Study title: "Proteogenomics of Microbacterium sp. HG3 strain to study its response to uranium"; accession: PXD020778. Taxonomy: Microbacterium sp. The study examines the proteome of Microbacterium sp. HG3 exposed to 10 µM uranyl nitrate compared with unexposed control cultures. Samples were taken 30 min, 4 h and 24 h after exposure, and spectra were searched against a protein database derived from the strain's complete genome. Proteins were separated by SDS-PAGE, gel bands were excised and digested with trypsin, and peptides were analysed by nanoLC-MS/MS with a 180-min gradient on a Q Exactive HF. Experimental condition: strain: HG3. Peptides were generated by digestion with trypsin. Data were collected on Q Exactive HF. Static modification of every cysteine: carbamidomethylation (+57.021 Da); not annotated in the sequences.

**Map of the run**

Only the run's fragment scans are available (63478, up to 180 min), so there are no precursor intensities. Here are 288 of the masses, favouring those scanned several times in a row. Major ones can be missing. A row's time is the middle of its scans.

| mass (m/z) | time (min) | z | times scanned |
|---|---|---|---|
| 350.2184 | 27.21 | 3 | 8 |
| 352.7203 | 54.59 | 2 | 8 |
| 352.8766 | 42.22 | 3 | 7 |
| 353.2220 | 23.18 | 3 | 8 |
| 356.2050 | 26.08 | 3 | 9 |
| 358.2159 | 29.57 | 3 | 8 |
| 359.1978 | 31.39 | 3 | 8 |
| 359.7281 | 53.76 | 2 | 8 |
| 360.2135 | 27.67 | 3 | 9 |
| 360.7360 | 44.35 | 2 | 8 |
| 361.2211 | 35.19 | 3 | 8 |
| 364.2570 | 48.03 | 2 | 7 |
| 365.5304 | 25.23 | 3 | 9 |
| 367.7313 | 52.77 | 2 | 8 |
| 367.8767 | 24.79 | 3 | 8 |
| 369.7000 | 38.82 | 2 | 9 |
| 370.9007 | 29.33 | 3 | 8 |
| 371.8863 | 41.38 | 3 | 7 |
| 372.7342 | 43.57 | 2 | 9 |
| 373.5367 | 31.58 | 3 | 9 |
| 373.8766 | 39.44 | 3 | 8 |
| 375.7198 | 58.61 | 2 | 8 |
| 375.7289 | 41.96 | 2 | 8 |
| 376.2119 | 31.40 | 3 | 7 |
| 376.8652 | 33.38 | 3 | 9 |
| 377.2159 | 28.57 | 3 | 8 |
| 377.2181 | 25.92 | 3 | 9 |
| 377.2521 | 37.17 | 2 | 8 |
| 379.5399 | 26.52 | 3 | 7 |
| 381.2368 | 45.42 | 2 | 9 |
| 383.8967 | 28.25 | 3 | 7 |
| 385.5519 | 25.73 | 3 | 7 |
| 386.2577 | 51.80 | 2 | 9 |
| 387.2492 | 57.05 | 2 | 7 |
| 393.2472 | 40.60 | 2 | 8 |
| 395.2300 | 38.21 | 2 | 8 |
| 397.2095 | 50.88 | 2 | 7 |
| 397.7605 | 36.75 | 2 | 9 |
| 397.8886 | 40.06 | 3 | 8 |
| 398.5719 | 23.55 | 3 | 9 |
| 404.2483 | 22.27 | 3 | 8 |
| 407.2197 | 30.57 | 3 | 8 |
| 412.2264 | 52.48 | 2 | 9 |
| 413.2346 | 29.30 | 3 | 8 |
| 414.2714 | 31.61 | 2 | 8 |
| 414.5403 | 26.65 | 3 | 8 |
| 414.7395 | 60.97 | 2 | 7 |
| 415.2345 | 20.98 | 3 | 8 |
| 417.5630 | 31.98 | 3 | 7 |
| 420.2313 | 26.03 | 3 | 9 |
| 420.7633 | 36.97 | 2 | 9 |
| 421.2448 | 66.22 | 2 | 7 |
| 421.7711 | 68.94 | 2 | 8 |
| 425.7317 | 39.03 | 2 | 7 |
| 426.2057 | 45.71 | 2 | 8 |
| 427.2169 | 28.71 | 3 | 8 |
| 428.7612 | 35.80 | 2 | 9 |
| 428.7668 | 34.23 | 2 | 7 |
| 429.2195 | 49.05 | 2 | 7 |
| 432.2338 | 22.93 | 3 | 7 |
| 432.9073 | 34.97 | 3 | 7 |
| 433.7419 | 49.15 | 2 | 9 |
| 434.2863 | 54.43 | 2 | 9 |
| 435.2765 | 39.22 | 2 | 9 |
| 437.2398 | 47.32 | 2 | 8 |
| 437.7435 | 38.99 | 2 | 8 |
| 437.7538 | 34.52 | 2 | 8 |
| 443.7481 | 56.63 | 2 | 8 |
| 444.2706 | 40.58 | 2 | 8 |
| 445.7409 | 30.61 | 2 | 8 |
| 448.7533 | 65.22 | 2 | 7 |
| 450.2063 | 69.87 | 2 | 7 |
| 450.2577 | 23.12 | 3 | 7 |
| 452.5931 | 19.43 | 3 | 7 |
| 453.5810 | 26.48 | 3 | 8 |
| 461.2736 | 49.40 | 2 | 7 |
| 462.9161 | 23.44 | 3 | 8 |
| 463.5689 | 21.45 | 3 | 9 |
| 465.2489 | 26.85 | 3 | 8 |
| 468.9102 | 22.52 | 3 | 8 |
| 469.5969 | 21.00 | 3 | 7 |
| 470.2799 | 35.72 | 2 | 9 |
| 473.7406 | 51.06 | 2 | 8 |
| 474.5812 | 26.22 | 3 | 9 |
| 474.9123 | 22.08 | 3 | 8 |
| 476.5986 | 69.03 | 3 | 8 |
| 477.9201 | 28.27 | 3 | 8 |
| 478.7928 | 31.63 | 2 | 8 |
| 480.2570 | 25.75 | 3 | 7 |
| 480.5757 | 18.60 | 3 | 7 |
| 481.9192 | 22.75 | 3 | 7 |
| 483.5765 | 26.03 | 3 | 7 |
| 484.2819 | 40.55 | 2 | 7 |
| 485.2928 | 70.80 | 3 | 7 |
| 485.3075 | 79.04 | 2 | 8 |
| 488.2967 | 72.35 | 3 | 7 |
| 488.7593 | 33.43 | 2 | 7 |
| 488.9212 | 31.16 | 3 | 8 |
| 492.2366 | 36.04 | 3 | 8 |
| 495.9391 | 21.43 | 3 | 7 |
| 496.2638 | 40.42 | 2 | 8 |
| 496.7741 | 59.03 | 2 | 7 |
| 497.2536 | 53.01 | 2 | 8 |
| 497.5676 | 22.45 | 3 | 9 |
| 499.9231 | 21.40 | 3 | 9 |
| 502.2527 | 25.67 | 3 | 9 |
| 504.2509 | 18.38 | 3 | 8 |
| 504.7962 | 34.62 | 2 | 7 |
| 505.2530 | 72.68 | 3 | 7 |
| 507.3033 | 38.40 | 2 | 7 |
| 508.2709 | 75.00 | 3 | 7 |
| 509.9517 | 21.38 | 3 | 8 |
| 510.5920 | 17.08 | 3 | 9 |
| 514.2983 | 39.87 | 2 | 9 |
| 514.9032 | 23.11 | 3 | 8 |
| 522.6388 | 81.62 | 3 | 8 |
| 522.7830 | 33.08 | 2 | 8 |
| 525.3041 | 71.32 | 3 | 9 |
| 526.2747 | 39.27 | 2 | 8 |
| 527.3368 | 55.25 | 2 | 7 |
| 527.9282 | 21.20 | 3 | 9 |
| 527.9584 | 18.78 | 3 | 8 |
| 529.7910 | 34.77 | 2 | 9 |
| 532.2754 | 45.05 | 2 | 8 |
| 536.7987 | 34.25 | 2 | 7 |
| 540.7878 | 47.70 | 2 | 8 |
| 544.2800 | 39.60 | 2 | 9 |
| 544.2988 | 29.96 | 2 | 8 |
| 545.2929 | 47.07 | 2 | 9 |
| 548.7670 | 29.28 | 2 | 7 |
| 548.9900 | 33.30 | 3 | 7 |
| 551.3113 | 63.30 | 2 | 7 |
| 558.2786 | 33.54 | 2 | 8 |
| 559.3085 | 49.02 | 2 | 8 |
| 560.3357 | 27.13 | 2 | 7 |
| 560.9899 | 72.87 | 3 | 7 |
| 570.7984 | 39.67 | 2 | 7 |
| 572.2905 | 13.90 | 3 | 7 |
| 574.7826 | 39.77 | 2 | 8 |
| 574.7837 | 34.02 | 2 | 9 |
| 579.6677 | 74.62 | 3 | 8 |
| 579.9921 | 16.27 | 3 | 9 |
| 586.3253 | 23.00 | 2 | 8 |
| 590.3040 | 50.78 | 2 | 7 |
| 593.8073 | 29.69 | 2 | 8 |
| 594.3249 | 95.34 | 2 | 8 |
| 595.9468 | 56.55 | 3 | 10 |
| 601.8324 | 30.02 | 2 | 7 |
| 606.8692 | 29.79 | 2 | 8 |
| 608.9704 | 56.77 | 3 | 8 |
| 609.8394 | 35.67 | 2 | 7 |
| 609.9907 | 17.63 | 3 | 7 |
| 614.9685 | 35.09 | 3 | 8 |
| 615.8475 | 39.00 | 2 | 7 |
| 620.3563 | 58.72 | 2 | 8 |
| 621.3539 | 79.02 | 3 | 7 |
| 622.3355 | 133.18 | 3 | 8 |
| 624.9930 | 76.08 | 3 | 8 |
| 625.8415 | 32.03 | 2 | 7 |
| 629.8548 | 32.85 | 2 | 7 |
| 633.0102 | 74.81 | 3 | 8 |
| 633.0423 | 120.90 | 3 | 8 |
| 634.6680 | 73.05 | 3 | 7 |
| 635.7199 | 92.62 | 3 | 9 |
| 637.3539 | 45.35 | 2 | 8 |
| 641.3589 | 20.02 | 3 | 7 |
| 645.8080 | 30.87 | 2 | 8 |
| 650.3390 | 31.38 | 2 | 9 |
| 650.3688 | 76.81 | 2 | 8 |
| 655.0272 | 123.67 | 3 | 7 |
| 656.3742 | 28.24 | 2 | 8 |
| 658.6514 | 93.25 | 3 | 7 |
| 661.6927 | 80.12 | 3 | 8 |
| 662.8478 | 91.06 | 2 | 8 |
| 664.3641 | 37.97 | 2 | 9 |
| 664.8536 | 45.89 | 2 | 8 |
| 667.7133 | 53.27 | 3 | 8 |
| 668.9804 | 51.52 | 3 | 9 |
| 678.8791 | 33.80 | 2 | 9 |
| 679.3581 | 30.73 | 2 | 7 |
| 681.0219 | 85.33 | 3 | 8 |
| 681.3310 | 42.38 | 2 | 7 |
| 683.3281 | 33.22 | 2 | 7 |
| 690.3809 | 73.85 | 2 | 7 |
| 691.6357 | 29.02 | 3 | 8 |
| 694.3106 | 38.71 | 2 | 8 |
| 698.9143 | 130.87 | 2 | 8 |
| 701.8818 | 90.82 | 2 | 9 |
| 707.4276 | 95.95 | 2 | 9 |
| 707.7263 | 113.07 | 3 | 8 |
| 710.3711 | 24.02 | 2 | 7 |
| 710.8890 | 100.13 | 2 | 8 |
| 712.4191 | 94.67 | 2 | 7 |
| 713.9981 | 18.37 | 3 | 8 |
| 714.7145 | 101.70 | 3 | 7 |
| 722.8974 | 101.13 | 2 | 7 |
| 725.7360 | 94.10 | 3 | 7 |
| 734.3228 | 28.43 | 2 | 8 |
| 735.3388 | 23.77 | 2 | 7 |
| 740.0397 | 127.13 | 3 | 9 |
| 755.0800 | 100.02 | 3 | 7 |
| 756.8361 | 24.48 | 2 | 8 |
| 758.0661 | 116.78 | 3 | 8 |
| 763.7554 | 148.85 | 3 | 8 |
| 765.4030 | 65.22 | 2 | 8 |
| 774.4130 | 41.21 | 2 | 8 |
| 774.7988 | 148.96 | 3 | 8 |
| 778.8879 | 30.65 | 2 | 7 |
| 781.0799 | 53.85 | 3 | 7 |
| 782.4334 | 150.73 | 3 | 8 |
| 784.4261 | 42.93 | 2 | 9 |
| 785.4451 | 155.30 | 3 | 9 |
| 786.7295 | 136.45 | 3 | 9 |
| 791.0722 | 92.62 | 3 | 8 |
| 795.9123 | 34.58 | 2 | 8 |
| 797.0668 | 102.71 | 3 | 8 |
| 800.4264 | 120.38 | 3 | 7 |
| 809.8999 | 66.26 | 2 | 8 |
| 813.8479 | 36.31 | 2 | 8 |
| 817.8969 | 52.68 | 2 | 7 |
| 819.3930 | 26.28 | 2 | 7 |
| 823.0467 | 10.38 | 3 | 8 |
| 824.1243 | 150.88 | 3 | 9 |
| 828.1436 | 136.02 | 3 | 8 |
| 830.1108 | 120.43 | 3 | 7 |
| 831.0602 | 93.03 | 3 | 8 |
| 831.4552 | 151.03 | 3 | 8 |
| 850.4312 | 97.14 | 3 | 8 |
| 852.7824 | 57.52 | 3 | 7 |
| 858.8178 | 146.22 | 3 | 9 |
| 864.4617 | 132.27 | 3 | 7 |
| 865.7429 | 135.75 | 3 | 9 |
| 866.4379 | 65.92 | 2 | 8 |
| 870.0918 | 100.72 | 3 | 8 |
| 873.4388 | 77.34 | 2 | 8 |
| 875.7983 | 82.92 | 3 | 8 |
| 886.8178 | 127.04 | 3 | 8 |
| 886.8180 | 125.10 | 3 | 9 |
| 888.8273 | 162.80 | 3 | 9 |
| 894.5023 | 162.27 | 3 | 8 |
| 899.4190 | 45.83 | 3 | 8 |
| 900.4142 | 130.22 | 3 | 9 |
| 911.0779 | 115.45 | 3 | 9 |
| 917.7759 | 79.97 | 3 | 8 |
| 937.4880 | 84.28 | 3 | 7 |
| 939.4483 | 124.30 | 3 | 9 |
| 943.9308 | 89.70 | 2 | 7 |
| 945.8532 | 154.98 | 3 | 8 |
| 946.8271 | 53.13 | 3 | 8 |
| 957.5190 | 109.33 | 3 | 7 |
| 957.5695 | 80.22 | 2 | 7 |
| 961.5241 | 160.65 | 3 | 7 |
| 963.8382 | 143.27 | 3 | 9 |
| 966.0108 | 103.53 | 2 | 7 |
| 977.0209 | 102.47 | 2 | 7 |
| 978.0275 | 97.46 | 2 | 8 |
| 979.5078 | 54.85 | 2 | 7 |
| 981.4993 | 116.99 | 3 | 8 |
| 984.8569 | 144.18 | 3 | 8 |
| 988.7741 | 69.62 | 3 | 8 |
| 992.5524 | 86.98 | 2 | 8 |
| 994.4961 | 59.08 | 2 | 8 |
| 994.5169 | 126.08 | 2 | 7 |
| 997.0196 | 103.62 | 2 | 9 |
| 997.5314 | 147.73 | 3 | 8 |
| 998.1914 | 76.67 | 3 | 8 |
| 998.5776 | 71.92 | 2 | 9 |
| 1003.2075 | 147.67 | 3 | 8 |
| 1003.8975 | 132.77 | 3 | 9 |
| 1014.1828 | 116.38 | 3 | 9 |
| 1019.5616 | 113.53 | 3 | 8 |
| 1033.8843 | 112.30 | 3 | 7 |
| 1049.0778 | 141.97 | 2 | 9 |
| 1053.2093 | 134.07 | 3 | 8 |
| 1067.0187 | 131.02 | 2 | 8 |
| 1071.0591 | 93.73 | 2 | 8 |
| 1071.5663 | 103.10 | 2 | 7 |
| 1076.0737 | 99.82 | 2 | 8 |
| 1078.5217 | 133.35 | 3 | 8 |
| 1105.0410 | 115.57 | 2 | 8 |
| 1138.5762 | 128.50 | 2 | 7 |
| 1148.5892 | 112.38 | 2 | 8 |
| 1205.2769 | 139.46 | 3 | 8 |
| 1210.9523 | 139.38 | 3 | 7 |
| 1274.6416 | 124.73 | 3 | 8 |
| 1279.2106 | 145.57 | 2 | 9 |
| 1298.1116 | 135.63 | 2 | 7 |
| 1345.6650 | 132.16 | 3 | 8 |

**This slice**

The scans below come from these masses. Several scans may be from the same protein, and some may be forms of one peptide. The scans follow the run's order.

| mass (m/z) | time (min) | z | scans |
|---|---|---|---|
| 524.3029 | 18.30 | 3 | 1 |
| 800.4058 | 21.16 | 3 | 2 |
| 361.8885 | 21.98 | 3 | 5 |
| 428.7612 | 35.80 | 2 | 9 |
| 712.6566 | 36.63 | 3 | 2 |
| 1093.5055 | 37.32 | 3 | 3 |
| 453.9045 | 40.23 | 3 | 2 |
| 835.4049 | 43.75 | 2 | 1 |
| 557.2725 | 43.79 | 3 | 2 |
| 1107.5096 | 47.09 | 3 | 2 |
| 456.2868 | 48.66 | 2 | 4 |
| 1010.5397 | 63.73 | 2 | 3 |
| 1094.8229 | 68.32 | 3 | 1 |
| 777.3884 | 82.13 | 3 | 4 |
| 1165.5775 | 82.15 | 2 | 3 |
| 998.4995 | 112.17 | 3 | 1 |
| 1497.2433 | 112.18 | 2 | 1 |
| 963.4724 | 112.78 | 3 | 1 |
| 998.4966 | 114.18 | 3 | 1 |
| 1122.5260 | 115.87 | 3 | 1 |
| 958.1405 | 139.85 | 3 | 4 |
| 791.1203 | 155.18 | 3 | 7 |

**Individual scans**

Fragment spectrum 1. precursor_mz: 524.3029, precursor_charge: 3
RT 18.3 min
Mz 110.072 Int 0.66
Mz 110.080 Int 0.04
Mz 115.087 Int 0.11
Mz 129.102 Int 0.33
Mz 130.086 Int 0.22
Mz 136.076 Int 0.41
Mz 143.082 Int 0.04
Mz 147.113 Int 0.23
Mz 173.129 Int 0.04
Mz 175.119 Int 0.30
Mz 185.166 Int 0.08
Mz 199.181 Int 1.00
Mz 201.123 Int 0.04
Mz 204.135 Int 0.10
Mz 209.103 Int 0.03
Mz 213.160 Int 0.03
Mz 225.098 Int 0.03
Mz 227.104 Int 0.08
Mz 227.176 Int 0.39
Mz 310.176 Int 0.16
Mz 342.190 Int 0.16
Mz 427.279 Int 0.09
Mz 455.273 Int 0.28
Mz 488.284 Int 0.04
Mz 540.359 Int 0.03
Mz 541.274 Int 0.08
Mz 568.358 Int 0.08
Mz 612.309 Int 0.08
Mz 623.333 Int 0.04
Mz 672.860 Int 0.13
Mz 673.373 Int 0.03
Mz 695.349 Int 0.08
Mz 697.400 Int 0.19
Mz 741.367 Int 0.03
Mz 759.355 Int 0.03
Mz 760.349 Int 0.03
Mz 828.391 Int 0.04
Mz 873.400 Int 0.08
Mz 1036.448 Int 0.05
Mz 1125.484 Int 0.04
Suggested sequence: IIVTGKDRAEALER, probability 90%
Source protein: ATP-grasp domain-containing protein (F6W70_15260, A0A4Y4B6G9, Microbacterium maritypicum)
Peak assignments:
* 175.119 = y1
* 199.181 = a2
* 227.176 = b2
* 488.284 = y4
* 623.333 = y11^2
* 672.860 = y12^2
Probably co-isolated: RGQLIEIM[Oxidation]AHEAGK [z=3] - y1 147.113, y2 204.135, b3 342.190, b4 455.273, y5 541.274, b5 568.358, y6 612.309, b6 697.400

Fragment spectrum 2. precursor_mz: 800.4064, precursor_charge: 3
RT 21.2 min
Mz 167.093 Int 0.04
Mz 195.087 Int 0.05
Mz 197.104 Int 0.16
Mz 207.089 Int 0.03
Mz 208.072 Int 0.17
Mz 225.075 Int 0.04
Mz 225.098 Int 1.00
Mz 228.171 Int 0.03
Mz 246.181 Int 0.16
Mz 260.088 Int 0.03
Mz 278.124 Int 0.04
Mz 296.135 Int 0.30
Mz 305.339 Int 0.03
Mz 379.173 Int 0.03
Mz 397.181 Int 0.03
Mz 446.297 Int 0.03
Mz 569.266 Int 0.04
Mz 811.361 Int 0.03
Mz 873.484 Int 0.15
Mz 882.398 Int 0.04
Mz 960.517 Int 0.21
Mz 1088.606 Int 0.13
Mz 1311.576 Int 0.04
Suggested sequence: SHATTANAGASGDAVKSPMQATVVK, probability 90%
Source protein: ATP-grasp domain-containing protein (F6W70_15260, A0A4Y4B6G9, Microbacterium maritypicum)
Peak assignments:
* 197.104 = a2
* 207.089 = b2-18
* 225.098 = b2
* 228.171 = y2-18
* 246.181 = y2
* 260.088 = internal-SGD
* 278.124 = b3-18
* 296.135 = b3
* 379.173 = b4-18
* 397.181 = b4
* 446.297 = y4
* 569.266 = b6
* 811.361 = b9
* 873.484 = y8
* 882.398 = b10
* 960.517 = y9
* 1088.606 = y10
* 1311.576 = b15

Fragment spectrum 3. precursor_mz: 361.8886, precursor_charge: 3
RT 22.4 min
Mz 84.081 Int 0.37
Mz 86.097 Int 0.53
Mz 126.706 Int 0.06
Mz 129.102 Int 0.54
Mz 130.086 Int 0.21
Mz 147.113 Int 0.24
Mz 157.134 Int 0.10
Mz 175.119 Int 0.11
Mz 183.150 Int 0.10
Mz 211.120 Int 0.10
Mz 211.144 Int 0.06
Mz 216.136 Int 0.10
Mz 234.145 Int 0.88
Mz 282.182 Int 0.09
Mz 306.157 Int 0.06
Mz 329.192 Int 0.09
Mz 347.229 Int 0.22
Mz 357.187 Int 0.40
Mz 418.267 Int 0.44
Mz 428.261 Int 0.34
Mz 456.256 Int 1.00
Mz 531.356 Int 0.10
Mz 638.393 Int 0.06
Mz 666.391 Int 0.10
Suggested sequence: AREVPLAISK, probability 99%
Source protein: Small ribosomal subunit protein uS5 (rpsE, A0A4Y4B1K9, Microbacterium maritypicum)
Peak assignments:
* 84.081 = immonium K-17
* 86.097 = immonium L/I
* 129.102 = y1-18
* 130.086 = y1-17
* 147.113 = y1
* 183.150 = internal-PL-28
* 211.120 = b2-17
* 211.144 = internal-PL
* 216.136 = y2-18
* 234.145 = y2
* 282.182 = internal-PLA
* 329.192 = a3
* 347.229 = y3
* 357.187 = b3
* 418.267 = y4
* 428.261 = a4
* 456.256 = b4
* 531.356 = y5
* 666.391 = b6

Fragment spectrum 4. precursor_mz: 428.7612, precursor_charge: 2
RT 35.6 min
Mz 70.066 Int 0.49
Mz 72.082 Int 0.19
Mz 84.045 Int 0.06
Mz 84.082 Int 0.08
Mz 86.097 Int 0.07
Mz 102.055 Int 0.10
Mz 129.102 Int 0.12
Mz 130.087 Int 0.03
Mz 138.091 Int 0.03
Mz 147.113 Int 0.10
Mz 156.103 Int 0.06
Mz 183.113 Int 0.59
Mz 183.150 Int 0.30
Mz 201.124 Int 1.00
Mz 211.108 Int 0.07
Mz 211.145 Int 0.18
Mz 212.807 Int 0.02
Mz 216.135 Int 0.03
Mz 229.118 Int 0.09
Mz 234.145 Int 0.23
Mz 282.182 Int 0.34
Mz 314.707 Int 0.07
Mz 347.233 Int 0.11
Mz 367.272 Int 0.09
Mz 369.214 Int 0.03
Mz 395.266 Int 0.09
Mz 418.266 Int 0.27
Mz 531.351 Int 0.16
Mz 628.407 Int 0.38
Against scan 3, the neutral mass is about 227.14 Da lighter. Recurring here: scan 3's y1, y2, y3, y4 and y5. Shifted by that mass: that scan's b4 to 229.118 (b2 here).
Suggested sequence: EVPLAISK, probability 99%
Source protein: Small ribosomal subunit protein uS5 (rpsE, A0A4Y4B1K9, Microbacterium maritypicum)
Peak assignments:
* 70.066 = immonium P
* 72.082 = immonium V
* 84.045 = immonium E-18
* 84.082 = immonium K-17
* 86.097 = immonium L/I
* 102.055 = a1
* 129.102 = y1-18
* 130.087 = y1-17
* 147.113 = y1
* 183.150 = internal-PL-28
* 201.124 = a2
* 211.108 = b2-18
* 211.145 = internal-PL
* 216.135 = y2-18
* 229.118 = b2
* 234.145 = y2
* 282.182 = internal-PLA
* 314.707 = y6^2
* 347.233 = y3
* 395.266 = internal-PLAI
* 418.266 = y4
* 531.351 = y5
* 628.407 = y6

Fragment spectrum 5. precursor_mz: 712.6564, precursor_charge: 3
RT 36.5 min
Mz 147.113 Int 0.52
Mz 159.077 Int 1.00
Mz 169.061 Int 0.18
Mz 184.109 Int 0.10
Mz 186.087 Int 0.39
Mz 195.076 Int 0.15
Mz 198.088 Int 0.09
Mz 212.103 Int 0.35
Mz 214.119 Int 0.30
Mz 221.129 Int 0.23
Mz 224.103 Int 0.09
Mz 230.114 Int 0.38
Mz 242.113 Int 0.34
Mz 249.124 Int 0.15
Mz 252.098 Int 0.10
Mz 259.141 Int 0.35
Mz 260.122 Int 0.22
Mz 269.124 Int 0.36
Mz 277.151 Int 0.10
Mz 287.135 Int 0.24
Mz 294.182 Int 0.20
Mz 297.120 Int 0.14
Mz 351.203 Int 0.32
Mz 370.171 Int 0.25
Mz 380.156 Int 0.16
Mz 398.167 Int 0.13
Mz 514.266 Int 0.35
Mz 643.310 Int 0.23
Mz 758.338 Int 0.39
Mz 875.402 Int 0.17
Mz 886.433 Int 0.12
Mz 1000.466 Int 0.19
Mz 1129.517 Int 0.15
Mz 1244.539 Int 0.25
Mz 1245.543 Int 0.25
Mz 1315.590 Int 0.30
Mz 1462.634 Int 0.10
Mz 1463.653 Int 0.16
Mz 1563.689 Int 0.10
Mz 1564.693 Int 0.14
Suggested sequence: TGTQGQTFADENKDEYGFK, probability 99%
Peak assignments:
* 147.113 = y1
* 159.077 = b2
* 186.087 = internal-QG
* 212.103 = internal-TQ-18
* 230.114 = internal-TQ
* 242.113 = b3-18
* 249.124 = y4-17^2
* 260.122 = b3
* 269.124 = internal-GTQ-18
* 277.151 = y2-17
* 287.135 = internal-GTQ
* 294.182 = y2
* 351.203 = y3
* 370.171 = b4-18
* 514.266 = y4
* 643.310 = y5
* 758.338 = y6
* 875.402 = b9-17
* 886.433 = y7
* 1000.466 = y8
* 1129.517 = y9
* 1244.539 = y10
* 1245.543 = y10 iso1
* 1315.590 = y11
* 1462.634 = y12
* 1563.689 = y13
* 1564.693 = y13 iso1

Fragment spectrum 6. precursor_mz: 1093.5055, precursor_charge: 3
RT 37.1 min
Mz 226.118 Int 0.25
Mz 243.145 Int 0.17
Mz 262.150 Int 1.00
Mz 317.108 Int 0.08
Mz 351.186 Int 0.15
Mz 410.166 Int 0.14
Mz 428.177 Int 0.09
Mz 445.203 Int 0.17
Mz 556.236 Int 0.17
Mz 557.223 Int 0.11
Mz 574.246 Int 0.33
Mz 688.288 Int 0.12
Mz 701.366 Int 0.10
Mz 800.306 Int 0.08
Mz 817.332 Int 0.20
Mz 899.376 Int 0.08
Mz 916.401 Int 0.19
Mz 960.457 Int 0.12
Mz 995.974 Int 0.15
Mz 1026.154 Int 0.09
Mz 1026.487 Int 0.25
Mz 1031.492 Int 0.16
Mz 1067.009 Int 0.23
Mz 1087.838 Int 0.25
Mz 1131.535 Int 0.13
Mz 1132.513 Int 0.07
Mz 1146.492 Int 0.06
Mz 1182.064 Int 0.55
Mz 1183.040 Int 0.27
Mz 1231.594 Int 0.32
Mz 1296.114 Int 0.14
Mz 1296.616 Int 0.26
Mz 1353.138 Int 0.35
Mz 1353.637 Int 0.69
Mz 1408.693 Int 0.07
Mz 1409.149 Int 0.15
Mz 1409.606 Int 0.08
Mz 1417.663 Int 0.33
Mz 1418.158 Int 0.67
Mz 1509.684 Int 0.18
Suggested sequence: SDNKENEVTEAAAATSETAAGTTQAEPARDSR, probability 90%
Source protein: Small ribosomal subunit protein uS5 (rpsE, A0A4Y4B1K9, Microbacterium maritypicum)
Peak assignments:
* 243.145 = internal-NK
* 262.150 = y2
* 317.108 = b3
* 351.186 = y6^2
* 428.177 = b4-17
* 445.203 = b4
* 556.236 = b5-18
* 557.223 = b5-17
* 574.246 = b5
* 688.288 = b6
* 701.366 = y6
* 800.306 = b7-17
* 817.332 = b7
* 899.376 = b8-17
* 916.401 = b8
* 960.457 = y19^2
* 995.974 = y20^2
* 1026.154 = y30^3
* 1026.487 = y30^3 iso1
* 1031.492 = y21^2
* 1067.009 = y22^2
* 1087.838 = precursor-17^3
* 1131.535 = y23^2
* 1146.492 = b10
* 1182.064 = y24^2
* 1231.594 = y11
* 1296.114 = y26^2
* 1296.616 = y26^2 iso1
* 1353.138 = y27^2
* 1353.637 = y27^2 iso1
* 1409.149 = y28-17^2
* 1417.663 = y28^2
* 1418.158 = y28^2 iso1

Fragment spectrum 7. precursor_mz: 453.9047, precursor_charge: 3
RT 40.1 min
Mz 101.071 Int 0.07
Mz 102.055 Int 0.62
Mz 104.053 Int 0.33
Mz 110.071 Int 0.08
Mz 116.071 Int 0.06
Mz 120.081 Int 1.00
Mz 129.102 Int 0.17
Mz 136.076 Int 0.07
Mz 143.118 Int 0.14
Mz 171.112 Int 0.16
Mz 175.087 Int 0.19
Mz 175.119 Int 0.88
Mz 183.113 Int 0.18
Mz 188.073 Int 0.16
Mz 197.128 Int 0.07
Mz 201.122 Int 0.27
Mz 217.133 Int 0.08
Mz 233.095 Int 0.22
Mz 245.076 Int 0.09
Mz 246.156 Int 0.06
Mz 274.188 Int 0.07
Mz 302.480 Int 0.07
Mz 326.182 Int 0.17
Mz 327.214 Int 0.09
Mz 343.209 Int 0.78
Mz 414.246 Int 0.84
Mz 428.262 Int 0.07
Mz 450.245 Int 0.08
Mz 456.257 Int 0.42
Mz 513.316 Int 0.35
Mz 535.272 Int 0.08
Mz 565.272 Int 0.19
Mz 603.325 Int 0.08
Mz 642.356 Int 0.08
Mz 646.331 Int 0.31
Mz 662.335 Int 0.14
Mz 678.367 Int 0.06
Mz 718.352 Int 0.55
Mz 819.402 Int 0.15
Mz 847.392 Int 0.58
Suggested sequence: RGLEFDQ[Deamidated]VAPAR, probability 99%
Source protein: Small ribosomal subunit protein uS5 (rpsE, A0A4Y4B1K9, Microbacterium maritypicum)
Peak assignments:
* 102.055 = immonium E
* 120.081 = immonium F
* 143.118 = internal-GL-28
* 171.112 = internal-GL
* 175.119 = y1
* 245.076 = internal-DQ[Deamidated]
* 246.156 = y2
* 326.182 = y3-17
* 327.214 = b3
* 343.209 = y3
* 414.246 = y4
* 428.262 = a4
* 456.257 = b4
* 513.316 = y5
* 603.325 = b5
* 642.356 = y6
* 718.352 = b6
* 819.402 = a7
* 847.392 = b7

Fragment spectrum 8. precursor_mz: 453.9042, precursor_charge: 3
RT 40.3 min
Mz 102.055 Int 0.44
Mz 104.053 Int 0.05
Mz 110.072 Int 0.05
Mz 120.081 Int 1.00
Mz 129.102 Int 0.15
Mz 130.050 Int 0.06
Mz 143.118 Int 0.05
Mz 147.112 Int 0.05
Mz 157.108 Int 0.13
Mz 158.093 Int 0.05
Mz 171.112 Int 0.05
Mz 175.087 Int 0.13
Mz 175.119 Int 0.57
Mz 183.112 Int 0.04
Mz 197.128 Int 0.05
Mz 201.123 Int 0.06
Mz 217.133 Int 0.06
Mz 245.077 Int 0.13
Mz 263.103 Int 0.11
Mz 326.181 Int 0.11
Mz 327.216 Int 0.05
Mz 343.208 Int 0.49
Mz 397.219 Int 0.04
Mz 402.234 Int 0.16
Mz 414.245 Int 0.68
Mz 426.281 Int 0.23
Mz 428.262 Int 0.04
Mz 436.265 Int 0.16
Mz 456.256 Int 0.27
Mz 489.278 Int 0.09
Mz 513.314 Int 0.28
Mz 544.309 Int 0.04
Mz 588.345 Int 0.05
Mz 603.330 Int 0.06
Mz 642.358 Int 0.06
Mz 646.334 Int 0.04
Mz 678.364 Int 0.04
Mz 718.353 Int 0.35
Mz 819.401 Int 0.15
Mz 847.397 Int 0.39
Same precursor as scan 7 and at about the same time. The peaks in common include scan 7's b5, b6, b7, y1, y3, y4, y5 and y6.
Suggested sequence: RGLEFDQ[Deamidated]VAPAR, probability 99%
Source protein: Small ribosomal subunit protein uS5 (rpsE, A0A4Y4B1K9, Microbacterium maritypicum)
Peak assignments:
* 102.055 = immonium E
* 120.081 = immonium F
* 143.118 = internal-GL-28
* 157.108 = y1-18
* 158.093 = y1-17
* 171.112 = internal-GL
* 175.119 = y1
* 245.077 = internal-DQ[Deamidated]
* 263.103 = internal-FD
* 326.181 = y3-17
* 327.216 = b3
* 343.208 = y3
* 397.219 = y4-17
* 414.245 = y4
* 428.262 = a4
* 456.256 = b4
* 513.314 = y5
* 603.330 = b5
* 642.358 = y6
* 718.353 = b6
* 819.401 = a7
* 847.397 = b7

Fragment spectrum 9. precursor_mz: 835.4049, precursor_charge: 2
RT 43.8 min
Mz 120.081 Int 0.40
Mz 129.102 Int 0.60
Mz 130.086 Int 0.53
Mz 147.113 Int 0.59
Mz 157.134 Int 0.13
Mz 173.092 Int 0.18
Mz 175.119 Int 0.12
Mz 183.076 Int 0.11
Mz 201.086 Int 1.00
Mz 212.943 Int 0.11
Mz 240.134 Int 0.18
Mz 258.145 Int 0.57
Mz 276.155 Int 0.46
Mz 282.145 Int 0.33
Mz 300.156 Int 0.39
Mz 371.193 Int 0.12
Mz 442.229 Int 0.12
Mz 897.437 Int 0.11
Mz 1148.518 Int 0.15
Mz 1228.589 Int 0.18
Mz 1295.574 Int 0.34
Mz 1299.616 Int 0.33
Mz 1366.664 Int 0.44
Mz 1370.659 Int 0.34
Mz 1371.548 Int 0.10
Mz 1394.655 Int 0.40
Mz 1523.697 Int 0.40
Suggested sequence: EAVAAFGRGECFVEK, probability 99%
Source protein: ATP-grasp domain-containing protein (F6W70_15260, A0A4Y4B6G9, Microbacterium maritypicum)
Peak assignments:
* 120.081 = immonium F
* 129.102 = y1-18
* 130.086 = y1-17
* 147.113 = y1
* 173.092 = a2
* 183.076 = b2-18
* 201.086 = b2
* 258.145 = y2-18
* 276.155 = y2
* 282.145 = b3-18
* 300.156 = b3
* 371.193 = b4
* 442.229 = b5
* 1148.518 = b11
* 1228.589 = y10
* 1295.574 = b12
* 1299.616 = y11
* 1366.664 = a13
* 1370.659 = y12
* 1394.655 = b13
* 1523.697 = b14

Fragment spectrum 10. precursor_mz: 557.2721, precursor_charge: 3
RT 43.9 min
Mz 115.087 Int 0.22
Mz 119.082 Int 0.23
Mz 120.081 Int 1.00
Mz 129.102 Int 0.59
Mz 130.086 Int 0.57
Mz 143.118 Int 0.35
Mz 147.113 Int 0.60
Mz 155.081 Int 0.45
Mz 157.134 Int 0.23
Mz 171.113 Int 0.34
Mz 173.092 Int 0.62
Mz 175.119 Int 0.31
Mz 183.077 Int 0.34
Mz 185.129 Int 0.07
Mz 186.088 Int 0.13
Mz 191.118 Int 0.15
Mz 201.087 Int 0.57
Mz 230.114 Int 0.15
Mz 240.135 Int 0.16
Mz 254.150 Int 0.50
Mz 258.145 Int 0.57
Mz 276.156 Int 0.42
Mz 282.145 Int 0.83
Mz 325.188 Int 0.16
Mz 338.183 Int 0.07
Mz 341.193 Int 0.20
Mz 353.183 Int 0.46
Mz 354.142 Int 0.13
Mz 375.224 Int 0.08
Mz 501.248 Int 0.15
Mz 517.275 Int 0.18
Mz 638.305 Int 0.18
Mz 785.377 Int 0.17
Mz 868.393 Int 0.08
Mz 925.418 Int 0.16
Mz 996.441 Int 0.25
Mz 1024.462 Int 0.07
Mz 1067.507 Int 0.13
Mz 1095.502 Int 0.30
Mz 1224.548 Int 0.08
The same neutral mass as scan 9, in a different charge state and at about the same time. Shared peaks include scan 9's b2, y1 and y2.
Suggested sequence: EAVAAFGRGECFVEK, probability 90%
Source protein: ATP-grasp domain-containing protein (F6W70_15260, A0A4Y4B6G9, Microbacterium maritypicum)
Peak assignments:
* 120.081 = immonium F
* 129.102 = y1-18
* 130.086 = y1-17
* 143.118 = internal-AV-28
* 147.113 = y1
* 171.113 = internal-AV
* 173.092 = a2
* 183.077 = b2-18
* 201.087 = b2
* 258.145 = y2-18
* 276.156 = y2
* 282.145 = b3-18
* 353.183 = b4-18
* 375.224 = y3
* 868.393 = y7

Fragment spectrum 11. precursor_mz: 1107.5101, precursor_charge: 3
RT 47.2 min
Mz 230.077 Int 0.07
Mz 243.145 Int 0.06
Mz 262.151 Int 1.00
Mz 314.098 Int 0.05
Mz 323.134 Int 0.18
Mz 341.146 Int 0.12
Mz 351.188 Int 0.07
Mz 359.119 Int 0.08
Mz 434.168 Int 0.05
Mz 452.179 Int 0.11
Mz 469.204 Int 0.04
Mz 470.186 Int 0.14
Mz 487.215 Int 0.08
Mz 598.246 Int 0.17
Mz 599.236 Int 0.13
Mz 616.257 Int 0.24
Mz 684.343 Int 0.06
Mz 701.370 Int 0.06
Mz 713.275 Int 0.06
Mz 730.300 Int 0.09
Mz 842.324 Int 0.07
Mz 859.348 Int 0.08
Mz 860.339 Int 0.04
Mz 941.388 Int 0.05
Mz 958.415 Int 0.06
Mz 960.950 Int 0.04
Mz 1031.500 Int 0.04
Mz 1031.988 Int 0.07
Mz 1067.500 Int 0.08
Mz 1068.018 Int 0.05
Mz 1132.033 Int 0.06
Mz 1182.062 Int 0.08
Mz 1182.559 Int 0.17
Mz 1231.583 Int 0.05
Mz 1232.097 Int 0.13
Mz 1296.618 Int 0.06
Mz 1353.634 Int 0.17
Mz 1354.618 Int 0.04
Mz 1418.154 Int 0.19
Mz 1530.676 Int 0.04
Relative to scan 6, this peptide measures about 42.01 Da heavier. Recurring here: scan 6's y2, y6, y6^2, y21^2 and y24^2. Shifted by that mass: scan 6's b3 to 359.119, b4 to 487.215, b5 to 616.257, b6 to 730.300, b7 to 859.348.
Suggested sequence: [Acetyl]-SDNKENEVTEAAAATSETAAGTTQAEPARDSR, probability 90%
Source protein: Small ribosomal subunit protein uS5 (rpsE, A0A4Y4B1K9, Microbacterium maritypicum)
Peak assignments:
* 230.077 = internal-DN
* 243.145 = internal-NK
* 262.151 = y2
* 351.188 = y6^2
* 359.119 = b3
* 469.204 = b4-18
* 470.186 = b4-17
* 487.215 = b4
* 598.246 = b5-18
* 599.236 = b5-17
* 616.257 = b5
* 684.343 = y6-17
* 701.370 = y6
* 713.275 = b6-17
* 730.300 = b6
* 842.324 = b7-17
* 859.348 = b7
* 941.388 = b8-17
* 958.415 = b8
* 1031.500 = y21^2
* 1182.062 = y24^2
* 1182.559 = y24^2 iso1

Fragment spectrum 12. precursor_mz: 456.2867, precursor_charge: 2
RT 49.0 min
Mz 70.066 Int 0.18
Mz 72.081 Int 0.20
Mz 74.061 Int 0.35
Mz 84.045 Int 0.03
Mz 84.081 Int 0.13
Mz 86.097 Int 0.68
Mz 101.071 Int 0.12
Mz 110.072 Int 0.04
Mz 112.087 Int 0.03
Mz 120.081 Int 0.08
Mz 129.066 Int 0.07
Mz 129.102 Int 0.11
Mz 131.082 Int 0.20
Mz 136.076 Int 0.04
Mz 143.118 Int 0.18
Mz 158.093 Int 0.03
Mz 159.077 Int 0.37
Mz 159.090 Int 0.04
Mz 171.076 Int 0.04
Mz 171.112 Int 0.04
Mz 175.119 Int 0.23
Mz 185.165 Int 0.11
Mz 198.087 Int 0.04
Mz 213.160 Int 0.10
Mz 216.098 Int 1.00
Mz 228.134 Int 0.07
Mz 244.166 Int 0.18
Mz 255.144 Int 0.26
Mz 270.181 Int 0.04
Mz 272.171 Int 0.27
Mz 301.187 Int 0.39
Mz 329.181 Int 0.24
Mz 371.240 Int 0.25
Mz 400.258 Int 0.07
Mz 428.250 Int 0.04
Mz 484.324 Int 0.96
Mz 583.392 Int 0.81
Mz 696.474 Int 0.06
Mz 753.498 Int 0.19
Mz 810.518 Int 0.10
Suggested sequence: TGGLVLVPR, probability 99%
Source protein: Class I SAM-dependent methyltransferase (PWF71_10995, A0AAJ5SHE0, Microbacterium maritypicum)
Peak assignments:
* 70.066 = immonium P
* 72.081 = immonium V
* 74.061 = a1
* 86.097 = immonium L/I
* 112.087 = immonium R-17
* 131.082 = a2
* 143.118 = internal-GL-28
* 158.093 = y1-17
* 159.077 = b2
* 171.112 = internal-GL
* 175.119 = y1
* 185.165 = internal-LV-28
* 198.087 = b3-18
* 213.160 = internal-LV
* 216.098 = b3
* 228.134 = internal-GGL
* 255.144 = y2-17
* 270.181 = internal-GLV
* 272.171 = y2
* 301.187 = a4
* 329.181 = b4
* 371.240 = y3
* 400.258 = a5
* 428.250 = b5
* 484.324 = y4
* 583.392 = y5
* 696.474 = y6
* 753.498 = y7
* 810.518 = y8

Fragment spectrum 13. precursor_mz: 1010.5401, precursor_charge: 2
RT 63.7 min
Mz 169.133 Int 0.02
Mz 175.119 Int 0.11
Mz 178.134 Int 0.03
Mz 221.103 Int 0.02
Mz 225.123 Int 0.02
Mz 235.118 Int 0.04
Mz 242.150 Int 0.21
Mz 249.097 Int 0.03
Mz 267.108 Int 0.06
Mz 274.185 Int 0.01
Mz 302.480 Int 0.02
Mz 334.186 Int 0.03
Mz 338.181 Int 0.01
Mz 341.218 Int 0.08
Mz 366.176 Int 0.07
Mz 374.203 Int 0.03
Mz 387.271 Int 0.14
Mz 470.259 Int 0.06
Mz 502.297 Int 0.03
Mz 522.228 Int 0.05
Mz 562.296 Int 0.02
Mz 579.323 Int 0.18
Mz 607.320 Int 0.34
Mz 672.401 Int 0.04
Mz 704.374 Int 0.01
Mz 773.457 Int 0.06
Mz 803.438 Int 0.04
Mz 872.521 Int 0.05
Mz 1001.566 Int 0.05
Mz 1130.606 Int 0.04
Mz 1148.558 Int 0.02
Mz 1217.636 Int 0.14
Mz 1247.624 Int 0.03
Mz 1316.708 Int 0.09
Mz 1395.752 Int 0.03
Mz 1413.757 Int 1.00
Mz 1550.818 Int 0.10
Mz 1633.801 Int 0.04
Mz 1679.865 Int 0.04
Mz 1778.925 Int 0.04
Suggested sequence: LQVEHPVSEEVTGIDLVR, probability 75% or LQVEHPVSEEVTGLDLVR, probability 25%
The I/L forms fit the peaks equally well.
Source protein: ATP-grasp domain-containing protein (F6W70_15260, A0A4Y4B6G9, Microbacterium maritypicum)
Peak assignments under the best match:
* 175.119 = y1
* 225.123 = b2-17
* 235.118 = internal-HP
* 242.150 = b2
* 249.097 = internal-EH-18
* 267.108 = internal-EH
* 274.185 = y2
* 334.186 = internal-HPV
* 341.218 = b3
* 366.176 = internal-VEH
* 387.271 = y3
* 470.259 = b4
* 502.297 = y4
* 579.323 = a5
* 607.320 = b5
* 672.401 = y6
* 704.374 = b6
* 773.457 = y7
* 803.438 = b7
* 872.521 = y8
* 1001.566 = y9
* 1130.606 = y10
* 1148.558 = b10
* 1217.636 = y11
* 1247.624 = b11
* 1316.708 = y12
* 1395.752 = y13-18
* 1413.757 = y13
* 1550.818 = y14
* 1633.801 = b15
* 1679.865 = y15
* 1778.925 = y16

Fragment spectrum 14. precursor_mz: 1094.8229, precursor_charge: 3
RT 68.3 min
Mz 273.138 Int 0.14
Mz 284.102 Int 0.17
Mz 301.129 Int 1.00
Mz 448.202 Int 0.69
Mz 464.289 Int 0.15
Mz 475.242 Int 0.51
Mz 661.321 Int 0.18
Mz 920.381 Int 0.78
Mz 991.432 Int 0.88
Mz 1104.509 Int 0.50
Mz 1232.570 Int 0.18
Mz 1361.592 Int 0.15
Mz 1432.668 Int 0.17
Suggested sequence: YHFISQQGVEAMSNEEAEQLAGSDADHYR, probability 90%
Peak assignments:
* 273.138 = a2
* 301.129 = b2
* 448.202 = b3
* 475.242 = y3
* 920.381 = y8
* 991.432 = y9
* 1104.509 = y10
* 1232.570 = y11
* 1361.592 = y12
* 1432.668 = y13

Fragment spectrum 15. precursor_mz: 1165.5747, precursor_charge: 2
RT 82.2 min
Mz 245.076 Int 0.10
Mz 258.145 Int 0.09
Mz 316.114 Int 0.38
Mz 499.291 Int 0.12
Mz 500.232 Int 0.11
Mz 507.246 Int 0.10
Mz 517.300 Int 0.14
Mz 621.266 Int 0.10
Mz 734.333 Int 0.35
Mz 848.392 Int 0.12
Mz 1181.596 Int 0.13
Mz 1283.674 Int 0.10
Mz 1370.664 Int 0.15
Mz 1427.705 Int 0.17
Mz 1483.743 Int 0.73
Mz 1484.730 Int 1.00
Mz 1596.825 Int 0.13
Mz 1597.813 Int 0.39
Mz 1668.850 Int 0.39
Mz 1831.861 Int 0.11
Suggested sequence: LADEAYALGGSTSAETYLQIEK, probability 60%
Source protein: ATP-grasp domain-containing protein (F6W70_15260, A0A4Y4B6G9, Microbacterium maritypicum), if the peptide is right
Peak assignments:
* 258.145 = y2-18
* 316.114 = internal-ADE
* 499.291 = y4-18
* 500.232 = b5
* 507.246 = internal-ETYL
* 517.300 = y4
* 734.333 = b7
* 1181.596 = y10
* 1483.743 = y14
* 1596.825 = y15

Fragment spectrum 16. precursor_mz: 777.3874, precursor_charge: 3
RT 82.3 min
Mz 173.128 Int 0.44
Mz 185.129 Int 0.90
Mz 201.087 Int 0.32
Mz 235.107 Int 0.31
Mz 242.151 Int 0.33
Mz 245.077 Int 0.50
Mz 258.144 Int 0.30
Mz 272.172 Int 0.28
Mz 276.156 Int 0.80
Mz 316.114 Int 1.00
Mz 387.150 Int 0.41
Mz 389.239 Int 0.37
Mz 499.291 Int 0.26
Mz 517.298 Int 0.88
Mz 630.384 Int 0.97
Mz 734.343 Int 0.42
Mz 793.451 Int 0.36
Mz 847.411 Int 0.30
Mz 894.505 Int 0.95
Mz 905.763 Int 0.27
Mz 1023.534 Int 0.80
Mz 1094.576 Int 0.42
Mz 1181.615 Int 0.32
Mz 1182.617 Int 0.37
Suggested sequence: LADEAYALGGSTSAETYLQIEK, probability 99%
Source protein: ATP-grasp domain-containing protein (F6W70_15260, A0A4Y4B6G9, Microbacterium maritypicum)
Peak assignments:
* 185.129 = b2
* 201.087 = internal-EA
* 235.107 = internal-AY
* 242.151 = internal-LQ
* 245.077 = internal-DE
* 258.144 = y2-18
* 276.156 = y2
* 316.114 = internal-ADE
* 387.150 = internal-ADEA
* 389.239 = y3
* 499.291 = y4-18
* 517.298 = y4
* 630.384 = y5
* 734.343 = b7
* 793.451 = y6
* 847.411 = b8
* 894.505 = y7
* 1023.534 = y8
* 1094.576 = y9
* 1181.615 = y10
* 1182.617 = y10 iso1

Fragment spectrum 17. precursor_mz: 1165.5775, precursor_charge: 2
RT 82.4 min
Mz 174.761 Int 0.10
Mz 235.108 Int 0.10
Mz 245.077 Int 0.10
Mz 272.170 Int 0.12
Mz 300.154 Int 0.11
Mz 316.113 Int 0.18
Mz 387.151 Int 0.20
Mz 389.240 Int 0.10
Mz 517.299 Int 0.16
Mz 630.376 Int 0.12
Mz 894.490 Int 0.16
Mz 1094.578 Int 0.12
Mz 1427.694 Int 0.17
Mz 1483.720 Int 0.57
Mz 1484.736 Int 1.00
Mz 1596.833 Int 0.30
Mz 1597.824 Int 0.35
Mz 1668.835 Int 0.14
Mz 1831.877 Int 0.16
The same neutral mass as scan 16, at another charge and at about the same time. Recurring here: scan 16's y3, y4, y5, y7 and y9.
Suggested sequence: LADEAYALGGSTSAETYLQIEK, probability 90%
Source protein: ATP-grasp domain-containing protein (F6W70_15260, A0A4Y4B6G9, Microbacterium maritypicum)
Peak assignments:
* 300.154 = b3
* 316.113 = internal-ADE
* 387.151 = internal-ADEA
* 389.240 = y3
* 517.299 = y4
* 630.376 = y5
* 894.490 = y7
* 1094.578 = y9
* 1483.720 = y14
* 1596.833 = y15
* 1597.824 = y15 iso1

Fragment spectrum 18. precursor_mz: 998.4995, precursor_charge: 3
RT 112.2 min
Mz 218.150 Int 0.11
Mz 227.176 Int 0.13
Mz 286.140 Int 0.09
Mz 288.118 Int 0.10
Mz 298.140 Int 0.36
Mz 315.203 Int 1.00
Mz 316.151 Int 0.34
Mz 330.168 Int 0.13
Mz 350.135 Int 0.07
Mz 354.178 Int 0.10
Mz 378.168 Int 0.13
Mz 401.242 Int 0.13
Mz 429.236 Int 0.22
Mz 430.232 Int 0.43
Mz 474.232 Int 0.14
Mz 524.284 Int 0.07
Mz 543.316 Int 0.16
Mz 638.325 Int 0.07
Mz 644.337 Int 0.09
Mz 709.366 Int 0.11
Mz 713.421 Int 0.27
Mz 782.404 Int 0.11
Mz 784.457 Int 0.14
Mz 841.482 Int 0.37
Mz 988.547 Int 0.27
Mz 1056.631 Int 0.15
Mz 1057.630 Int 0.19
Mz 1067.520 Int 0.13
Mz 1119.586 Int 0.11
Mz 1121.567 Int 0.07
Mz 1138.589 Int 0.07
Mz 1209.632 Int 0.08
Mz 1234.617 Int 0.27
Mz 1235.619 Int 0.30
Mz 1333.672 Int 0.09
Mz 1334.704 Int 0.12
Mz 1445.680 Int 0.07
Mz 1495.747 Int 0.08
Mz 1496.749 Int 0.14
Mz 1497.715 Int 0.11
Suggested sequence: VSELP[Oxidation]AGQGLNAASGEYVDMFGAGIIDPAK, probability 55% or VSELPAGQGLNAASGEYVDM[Oxidation]FGAGIIDPAK, probability 35%
Positional isomers that this scan does not fully resolve.
Peak assignments under the best match:
* 218.150 = y2
* 227.176 = internal-II
* 298.140 = b3-18
* 315.203 = y3
* 316.151 = b3
* 330.168 = internal-SEL
* 350.135 = internal-GEY
* 378.168 = internal-YVD
* 401.242 = a4
* 429.236 = b4
* 430.232 = y4
* 543.316 = y5
* 713.421 = y7
* 784.457 = y8
* 841.482 = y9
* 988.547 = y10
* 1119.586 = y11
* 1234.617 = y12
* 1235.619 = y12 iso1
* 1333.672 = y13
* 1496.749 = y14
* 1497.715 = b16

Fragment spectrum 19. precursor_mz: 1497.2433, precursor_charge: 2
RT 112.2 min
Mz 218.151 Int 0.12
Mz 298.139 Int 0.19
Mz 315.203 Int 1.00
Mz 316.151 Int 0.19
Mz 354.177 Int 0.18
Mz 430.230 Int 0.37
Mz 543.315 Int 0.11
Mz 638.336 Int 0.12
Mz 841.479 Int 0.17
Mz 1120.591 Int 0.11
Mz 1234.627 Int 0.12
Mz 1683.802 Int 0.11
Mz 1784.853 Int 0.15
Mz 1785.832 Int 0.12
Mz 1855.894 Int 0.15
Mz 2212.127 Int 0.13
Suggested sequence: VSELPAGQGLNAASGEYVDM[Oxidation]FGAGIIDPAK, probability 60%
Peak assignments:
* 218.151 = y2
* 298.139 = b3-18
* 315.203 = y3
* 316.151 = b3
* 354.177 = internal-PAGQ
* 430.230 = y4
* 543.315 = y5
* 841.479 = y9
* 1785.832 = y17

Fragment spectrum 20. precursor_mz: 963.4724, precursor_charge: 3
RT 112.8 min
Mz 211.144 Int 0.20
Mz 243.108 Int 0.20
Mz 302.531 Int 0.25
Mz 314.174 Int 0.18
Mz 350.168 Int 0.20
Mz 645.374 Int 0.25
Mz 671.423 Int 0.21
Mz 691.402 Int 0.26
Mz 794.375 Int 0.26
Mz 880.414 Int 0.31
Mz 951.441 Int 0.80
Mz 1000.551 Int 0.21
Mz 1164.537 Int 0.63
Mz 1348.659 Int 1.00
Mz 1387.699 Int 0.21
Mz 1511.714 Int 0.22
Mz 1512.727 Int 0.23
Suggested sequence: HVMPLIQDDDLAYLAELADEM[Oxidation]SAAIK, probability 60%
Peak assignments:
* 211.144 = internal-PL
* 314.174 = internal-LAE
* 350.168 = b3-18
* 691.402 = b6
* 880.414 = y8
* 951.441 = y9
* 1164.537 = b10
* 1348.659 = b12
* 1511.714 = b13
* 1512.727 = b13 iso1

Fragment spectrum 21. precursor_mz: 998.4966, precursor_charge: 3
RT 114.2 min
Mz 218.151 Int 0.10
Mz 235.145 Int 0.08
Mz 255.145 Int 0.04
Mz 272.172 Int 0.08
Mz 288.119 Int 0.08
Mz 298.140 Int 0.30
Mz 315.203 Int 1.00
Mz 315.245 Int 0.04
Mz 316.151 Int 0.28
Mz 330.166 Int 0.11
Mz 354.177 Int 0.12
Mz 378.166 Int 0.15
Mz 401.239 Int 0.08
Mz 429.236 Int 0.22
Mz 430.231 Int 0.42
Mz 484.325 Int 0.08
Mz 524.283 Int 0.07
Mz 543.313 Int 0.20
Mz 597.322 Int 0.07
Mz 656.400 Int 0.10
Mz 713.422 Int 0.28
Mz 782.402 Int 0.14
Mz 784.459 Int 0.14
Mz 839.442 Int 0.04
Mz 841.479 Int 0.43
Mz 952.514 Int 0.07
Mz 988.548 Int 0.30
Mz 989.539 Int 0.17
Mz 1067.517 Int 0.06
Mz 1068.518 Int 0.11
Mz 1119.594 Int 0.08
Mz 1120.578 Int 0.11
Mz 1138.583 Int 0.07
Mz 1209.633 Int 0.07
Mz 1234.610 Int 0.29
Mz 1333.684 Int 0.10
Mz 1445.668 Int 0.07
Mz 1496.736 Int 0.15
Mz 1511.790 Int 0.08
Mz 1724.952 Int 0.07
Suggested sequence: VSELPAGQGLNAASGEYVDM[Oxidation]FGAGIIDPAK, probability 90%
Peak assignments:
* 218.151 = y2
* 298.140 = b3-18
* 315.203 = y3
* 316.151 = b3
* 330.166 = internal-SEL
* 354.177 = internal-PAGQ
* 378.166 = internal-YVD
* 401.239 = a4
* 429.236 = b4
* 430.231 = y4
* 524.283 = internal-PAGQGL
* 543.313 = y5
* 597.322 = b6
* 656.400 = y6
* 713.422 = y7
* 782.402 = b8
* 784.459 = y8
* 841.479 = y9
* 952.514 = b10
* 988.548 = y10

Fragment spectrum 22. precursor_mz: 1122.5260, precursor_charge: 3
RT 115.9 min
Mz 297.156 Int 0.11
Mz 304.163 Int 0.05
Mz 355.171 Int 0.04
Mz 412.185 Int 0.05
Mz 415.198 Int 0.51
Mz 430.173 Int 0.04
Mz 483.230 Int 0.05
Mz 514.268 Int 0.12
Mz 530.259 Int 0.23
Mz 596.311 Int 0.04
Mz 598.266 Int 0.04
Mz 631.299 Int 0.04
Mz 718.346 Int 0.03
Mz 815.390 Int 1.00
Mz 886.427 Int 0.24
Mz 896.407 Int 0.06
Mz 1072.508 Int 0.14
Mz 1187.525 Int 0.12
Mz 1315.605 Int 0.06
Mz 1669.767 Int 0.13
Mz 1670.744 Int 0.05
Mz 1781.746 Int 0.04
Suggested sequence: DLWVPAQDALNADGETPAWQDWAPSTPEER, probability 90%
Peak assignments:
* 297.156 = internal-PAQ
* 304.163 = y2
* 412.185 = internal-PAQD
* 415.198 = b3
* 430.173 = internal-WQD
* 514.268 = b4
* 530.259 = y4
* 598.266 = internal-PAWQD
* 631.299 = y5
* 718.346 = y6
* 815.390 = y7
* 886.427 = y8
* 1072.508 = y9
* 1187.525 = y10
* 1315.605 = y11
* 1669.767 = y14

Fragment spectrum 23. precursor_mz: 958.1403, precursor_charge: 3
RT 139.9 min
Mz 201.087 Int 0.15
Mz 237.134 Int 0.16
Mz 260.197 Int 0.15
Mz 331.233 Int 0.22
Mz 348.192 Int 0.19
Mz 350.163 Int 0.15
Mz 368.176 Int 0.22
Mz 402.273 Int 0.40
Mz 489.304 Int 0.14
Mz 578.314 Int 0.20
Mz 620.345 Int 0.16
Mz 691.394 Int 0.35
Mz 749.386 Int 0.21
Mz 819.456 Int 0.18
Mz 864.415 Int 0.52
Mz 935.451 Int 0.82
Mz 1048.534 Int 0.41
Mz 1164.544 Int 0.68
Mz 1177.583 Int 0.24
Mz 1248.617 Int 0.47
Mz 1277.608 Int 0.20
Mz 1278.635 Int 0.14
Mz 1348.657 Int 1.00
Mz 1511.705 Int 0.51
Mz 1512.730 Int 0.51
Suggested sequence: HVMPLIQDDDLAYLAELADEMSAAIK, probability 99%
Peak assignments:
* 201.087 = internal-AE
* 237.134 = b2
* 260.197 = y2
* 331.233 = y3
* 348.192 = internal-LAY
* 350.163 = b3-18
* 368.176 = b3
* 402.273 = y4
* 489.304 = y5
* 578.314 = b5
* 620.345 = y6
* 691.394 = b6
* 749.386 = y7
* 819.456 = b7
* 864.415 = y8
* 935.451 = y9
* 1048.534 = y10
* 1164.544 = b10
* 1177.583 = y11
* 1248.617 = y12
* 1277.608 = b11
* 1348.657 = b12

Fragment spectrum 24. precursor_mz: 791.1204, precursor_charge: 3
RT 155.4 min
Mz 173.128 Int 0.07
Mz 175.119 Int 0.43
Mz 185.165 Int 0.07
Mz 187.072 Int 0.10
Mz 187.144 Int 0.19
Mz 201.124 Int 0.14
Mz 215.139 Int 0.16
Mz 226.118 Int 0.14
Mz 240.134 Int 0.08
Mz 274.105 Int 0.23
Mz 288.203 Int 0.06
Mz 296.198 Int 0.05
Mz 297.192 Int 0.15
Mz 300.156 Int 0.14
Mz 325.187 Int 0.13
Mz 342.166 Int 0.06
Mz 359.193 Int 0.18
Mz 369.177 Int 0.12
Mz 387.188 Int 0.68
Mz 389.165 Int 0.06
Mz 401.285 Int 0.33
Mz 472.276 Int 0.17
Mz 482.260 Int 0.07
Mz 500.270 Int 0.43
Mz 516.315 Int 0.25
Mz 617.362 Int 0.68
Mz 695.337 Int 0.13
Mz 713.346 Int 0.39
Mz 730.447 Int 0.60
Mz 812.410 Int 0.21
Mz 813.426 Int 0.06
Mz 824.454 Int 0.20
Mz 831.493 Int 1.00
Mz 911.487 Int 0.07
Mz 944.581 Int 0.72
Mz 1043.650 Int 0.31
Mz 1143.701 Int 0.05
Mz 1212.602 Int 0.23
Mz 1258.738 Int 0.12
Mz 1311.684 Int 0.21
Suggested sequence: no peptide assigned

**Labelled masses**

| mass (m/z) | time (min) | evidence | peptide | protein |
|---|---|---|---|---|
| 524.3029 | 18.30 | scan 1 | IIVTGKDRAEALER | ATP-grasp domain-containing protein (A0A4Y4B6G9) |
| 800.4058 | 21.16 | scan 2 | SHATTANAGASGDAVKSPMQATVVK | ATP-grasp domain-containing protein (A0A4Y4B6G9) |
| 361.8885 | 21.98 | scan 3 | AREVPLAISK | rpsE |
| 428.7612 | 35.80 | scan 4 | EVPLAISK | rpsE |
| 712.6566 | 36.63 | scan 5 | TGTQGQTFADENKDEYGFK | - |
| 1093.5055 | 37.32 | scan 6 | SDNKENEVTEAAAATSETAAGTTQAEPARDSR | rpsE |
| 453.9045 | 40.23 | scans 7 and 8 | RGLEFDQ[Deamidated]VAPAR | rpsE |
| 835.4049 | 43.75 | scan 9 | EAVAAFGRGECFVEK | ATP-grasp domain-containing protein (A0A4Y4B6G9) |
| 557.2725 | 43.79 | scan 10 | EAVAAFGRGECFVEK | ATP-grasp domain-containing protein (A0A4Y4B6G9) |
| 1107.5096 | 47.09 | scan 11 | [Acetyl]-SDNKENEVTEAAAATSETAAGTTQAEPARDSR | rpsE |
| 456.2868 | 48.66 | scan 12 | TGGLVLVPR | Class I SAM-dependent methyltransferase (A0AAJ5SHE0) |
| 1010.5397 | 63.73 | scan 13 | LQVEHPVSEEVTGIDLVR (I or L uncertain) | ATP-grasp domain-containing protein (A0A4Y4B6G9) |
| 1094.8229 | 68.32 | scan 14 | YHFISQQGVEAMSNEEAEQLAGSDADHYR | - |
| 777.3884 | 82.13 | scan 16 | LADEAYALGGSTSAETYLQIEK | ATP-grasp domain-containing protein (A0A4Y4B6G9) |
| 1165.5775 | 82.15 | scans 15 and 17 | LADEAYALGGSTSAETYLQIEK | ATP-grasp domain-containing protein (A0A4Y4B6G9) |
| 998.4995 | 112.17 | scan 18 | VSELP[Oxidation]AGQGLNAASGEYVDMFGAGIIDPAK (site uncertain) | - |
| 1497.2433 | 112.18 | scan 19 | VSELPAGQGLNAASGEYVDM[Oxidation]FGAGIIDPAK (uncertain) | - |
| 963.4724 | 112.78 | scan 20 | HVMPLIQDDDLAYLAELADEM[Oxidation]SAAIK (uncertain) | - |
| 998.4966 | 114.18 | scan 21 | VSELPAGQGLNAASGEYVDM[Oxidation]FGAGIIDPAK | - |
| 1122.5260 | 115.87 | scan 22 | DLWVPAQDALNADGETPAWQDWAPSTPEER | - |
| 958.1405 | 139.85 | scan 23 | HVMPLIQDDDLAYLAELADEMSAAIK | - |
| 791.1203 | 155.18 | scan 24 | not assigned | - |

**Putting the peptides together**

- Scans 1, 2, 9, 10, 13, 16 and 17: 5 peptides of ATP-grasp domain-containing protein (F6W70_15260, A0A4Y4B6G9, Microbacterium maritypicum). These scans cover residues 46-67, 189-203, 295-312, 389-402 and 508-532 of its 588 residues. Scan 15 may belong here too.
- Scans 3, 4, 6, 7, 8 and 11: 4 peptides of Small ribosomal subunit protein uS5 (rpsE, A0A4Y4B1K9, Microbacterium maritypicum). These scans cover residues 2-33, 102-111 and 206-217 of its 233 residues.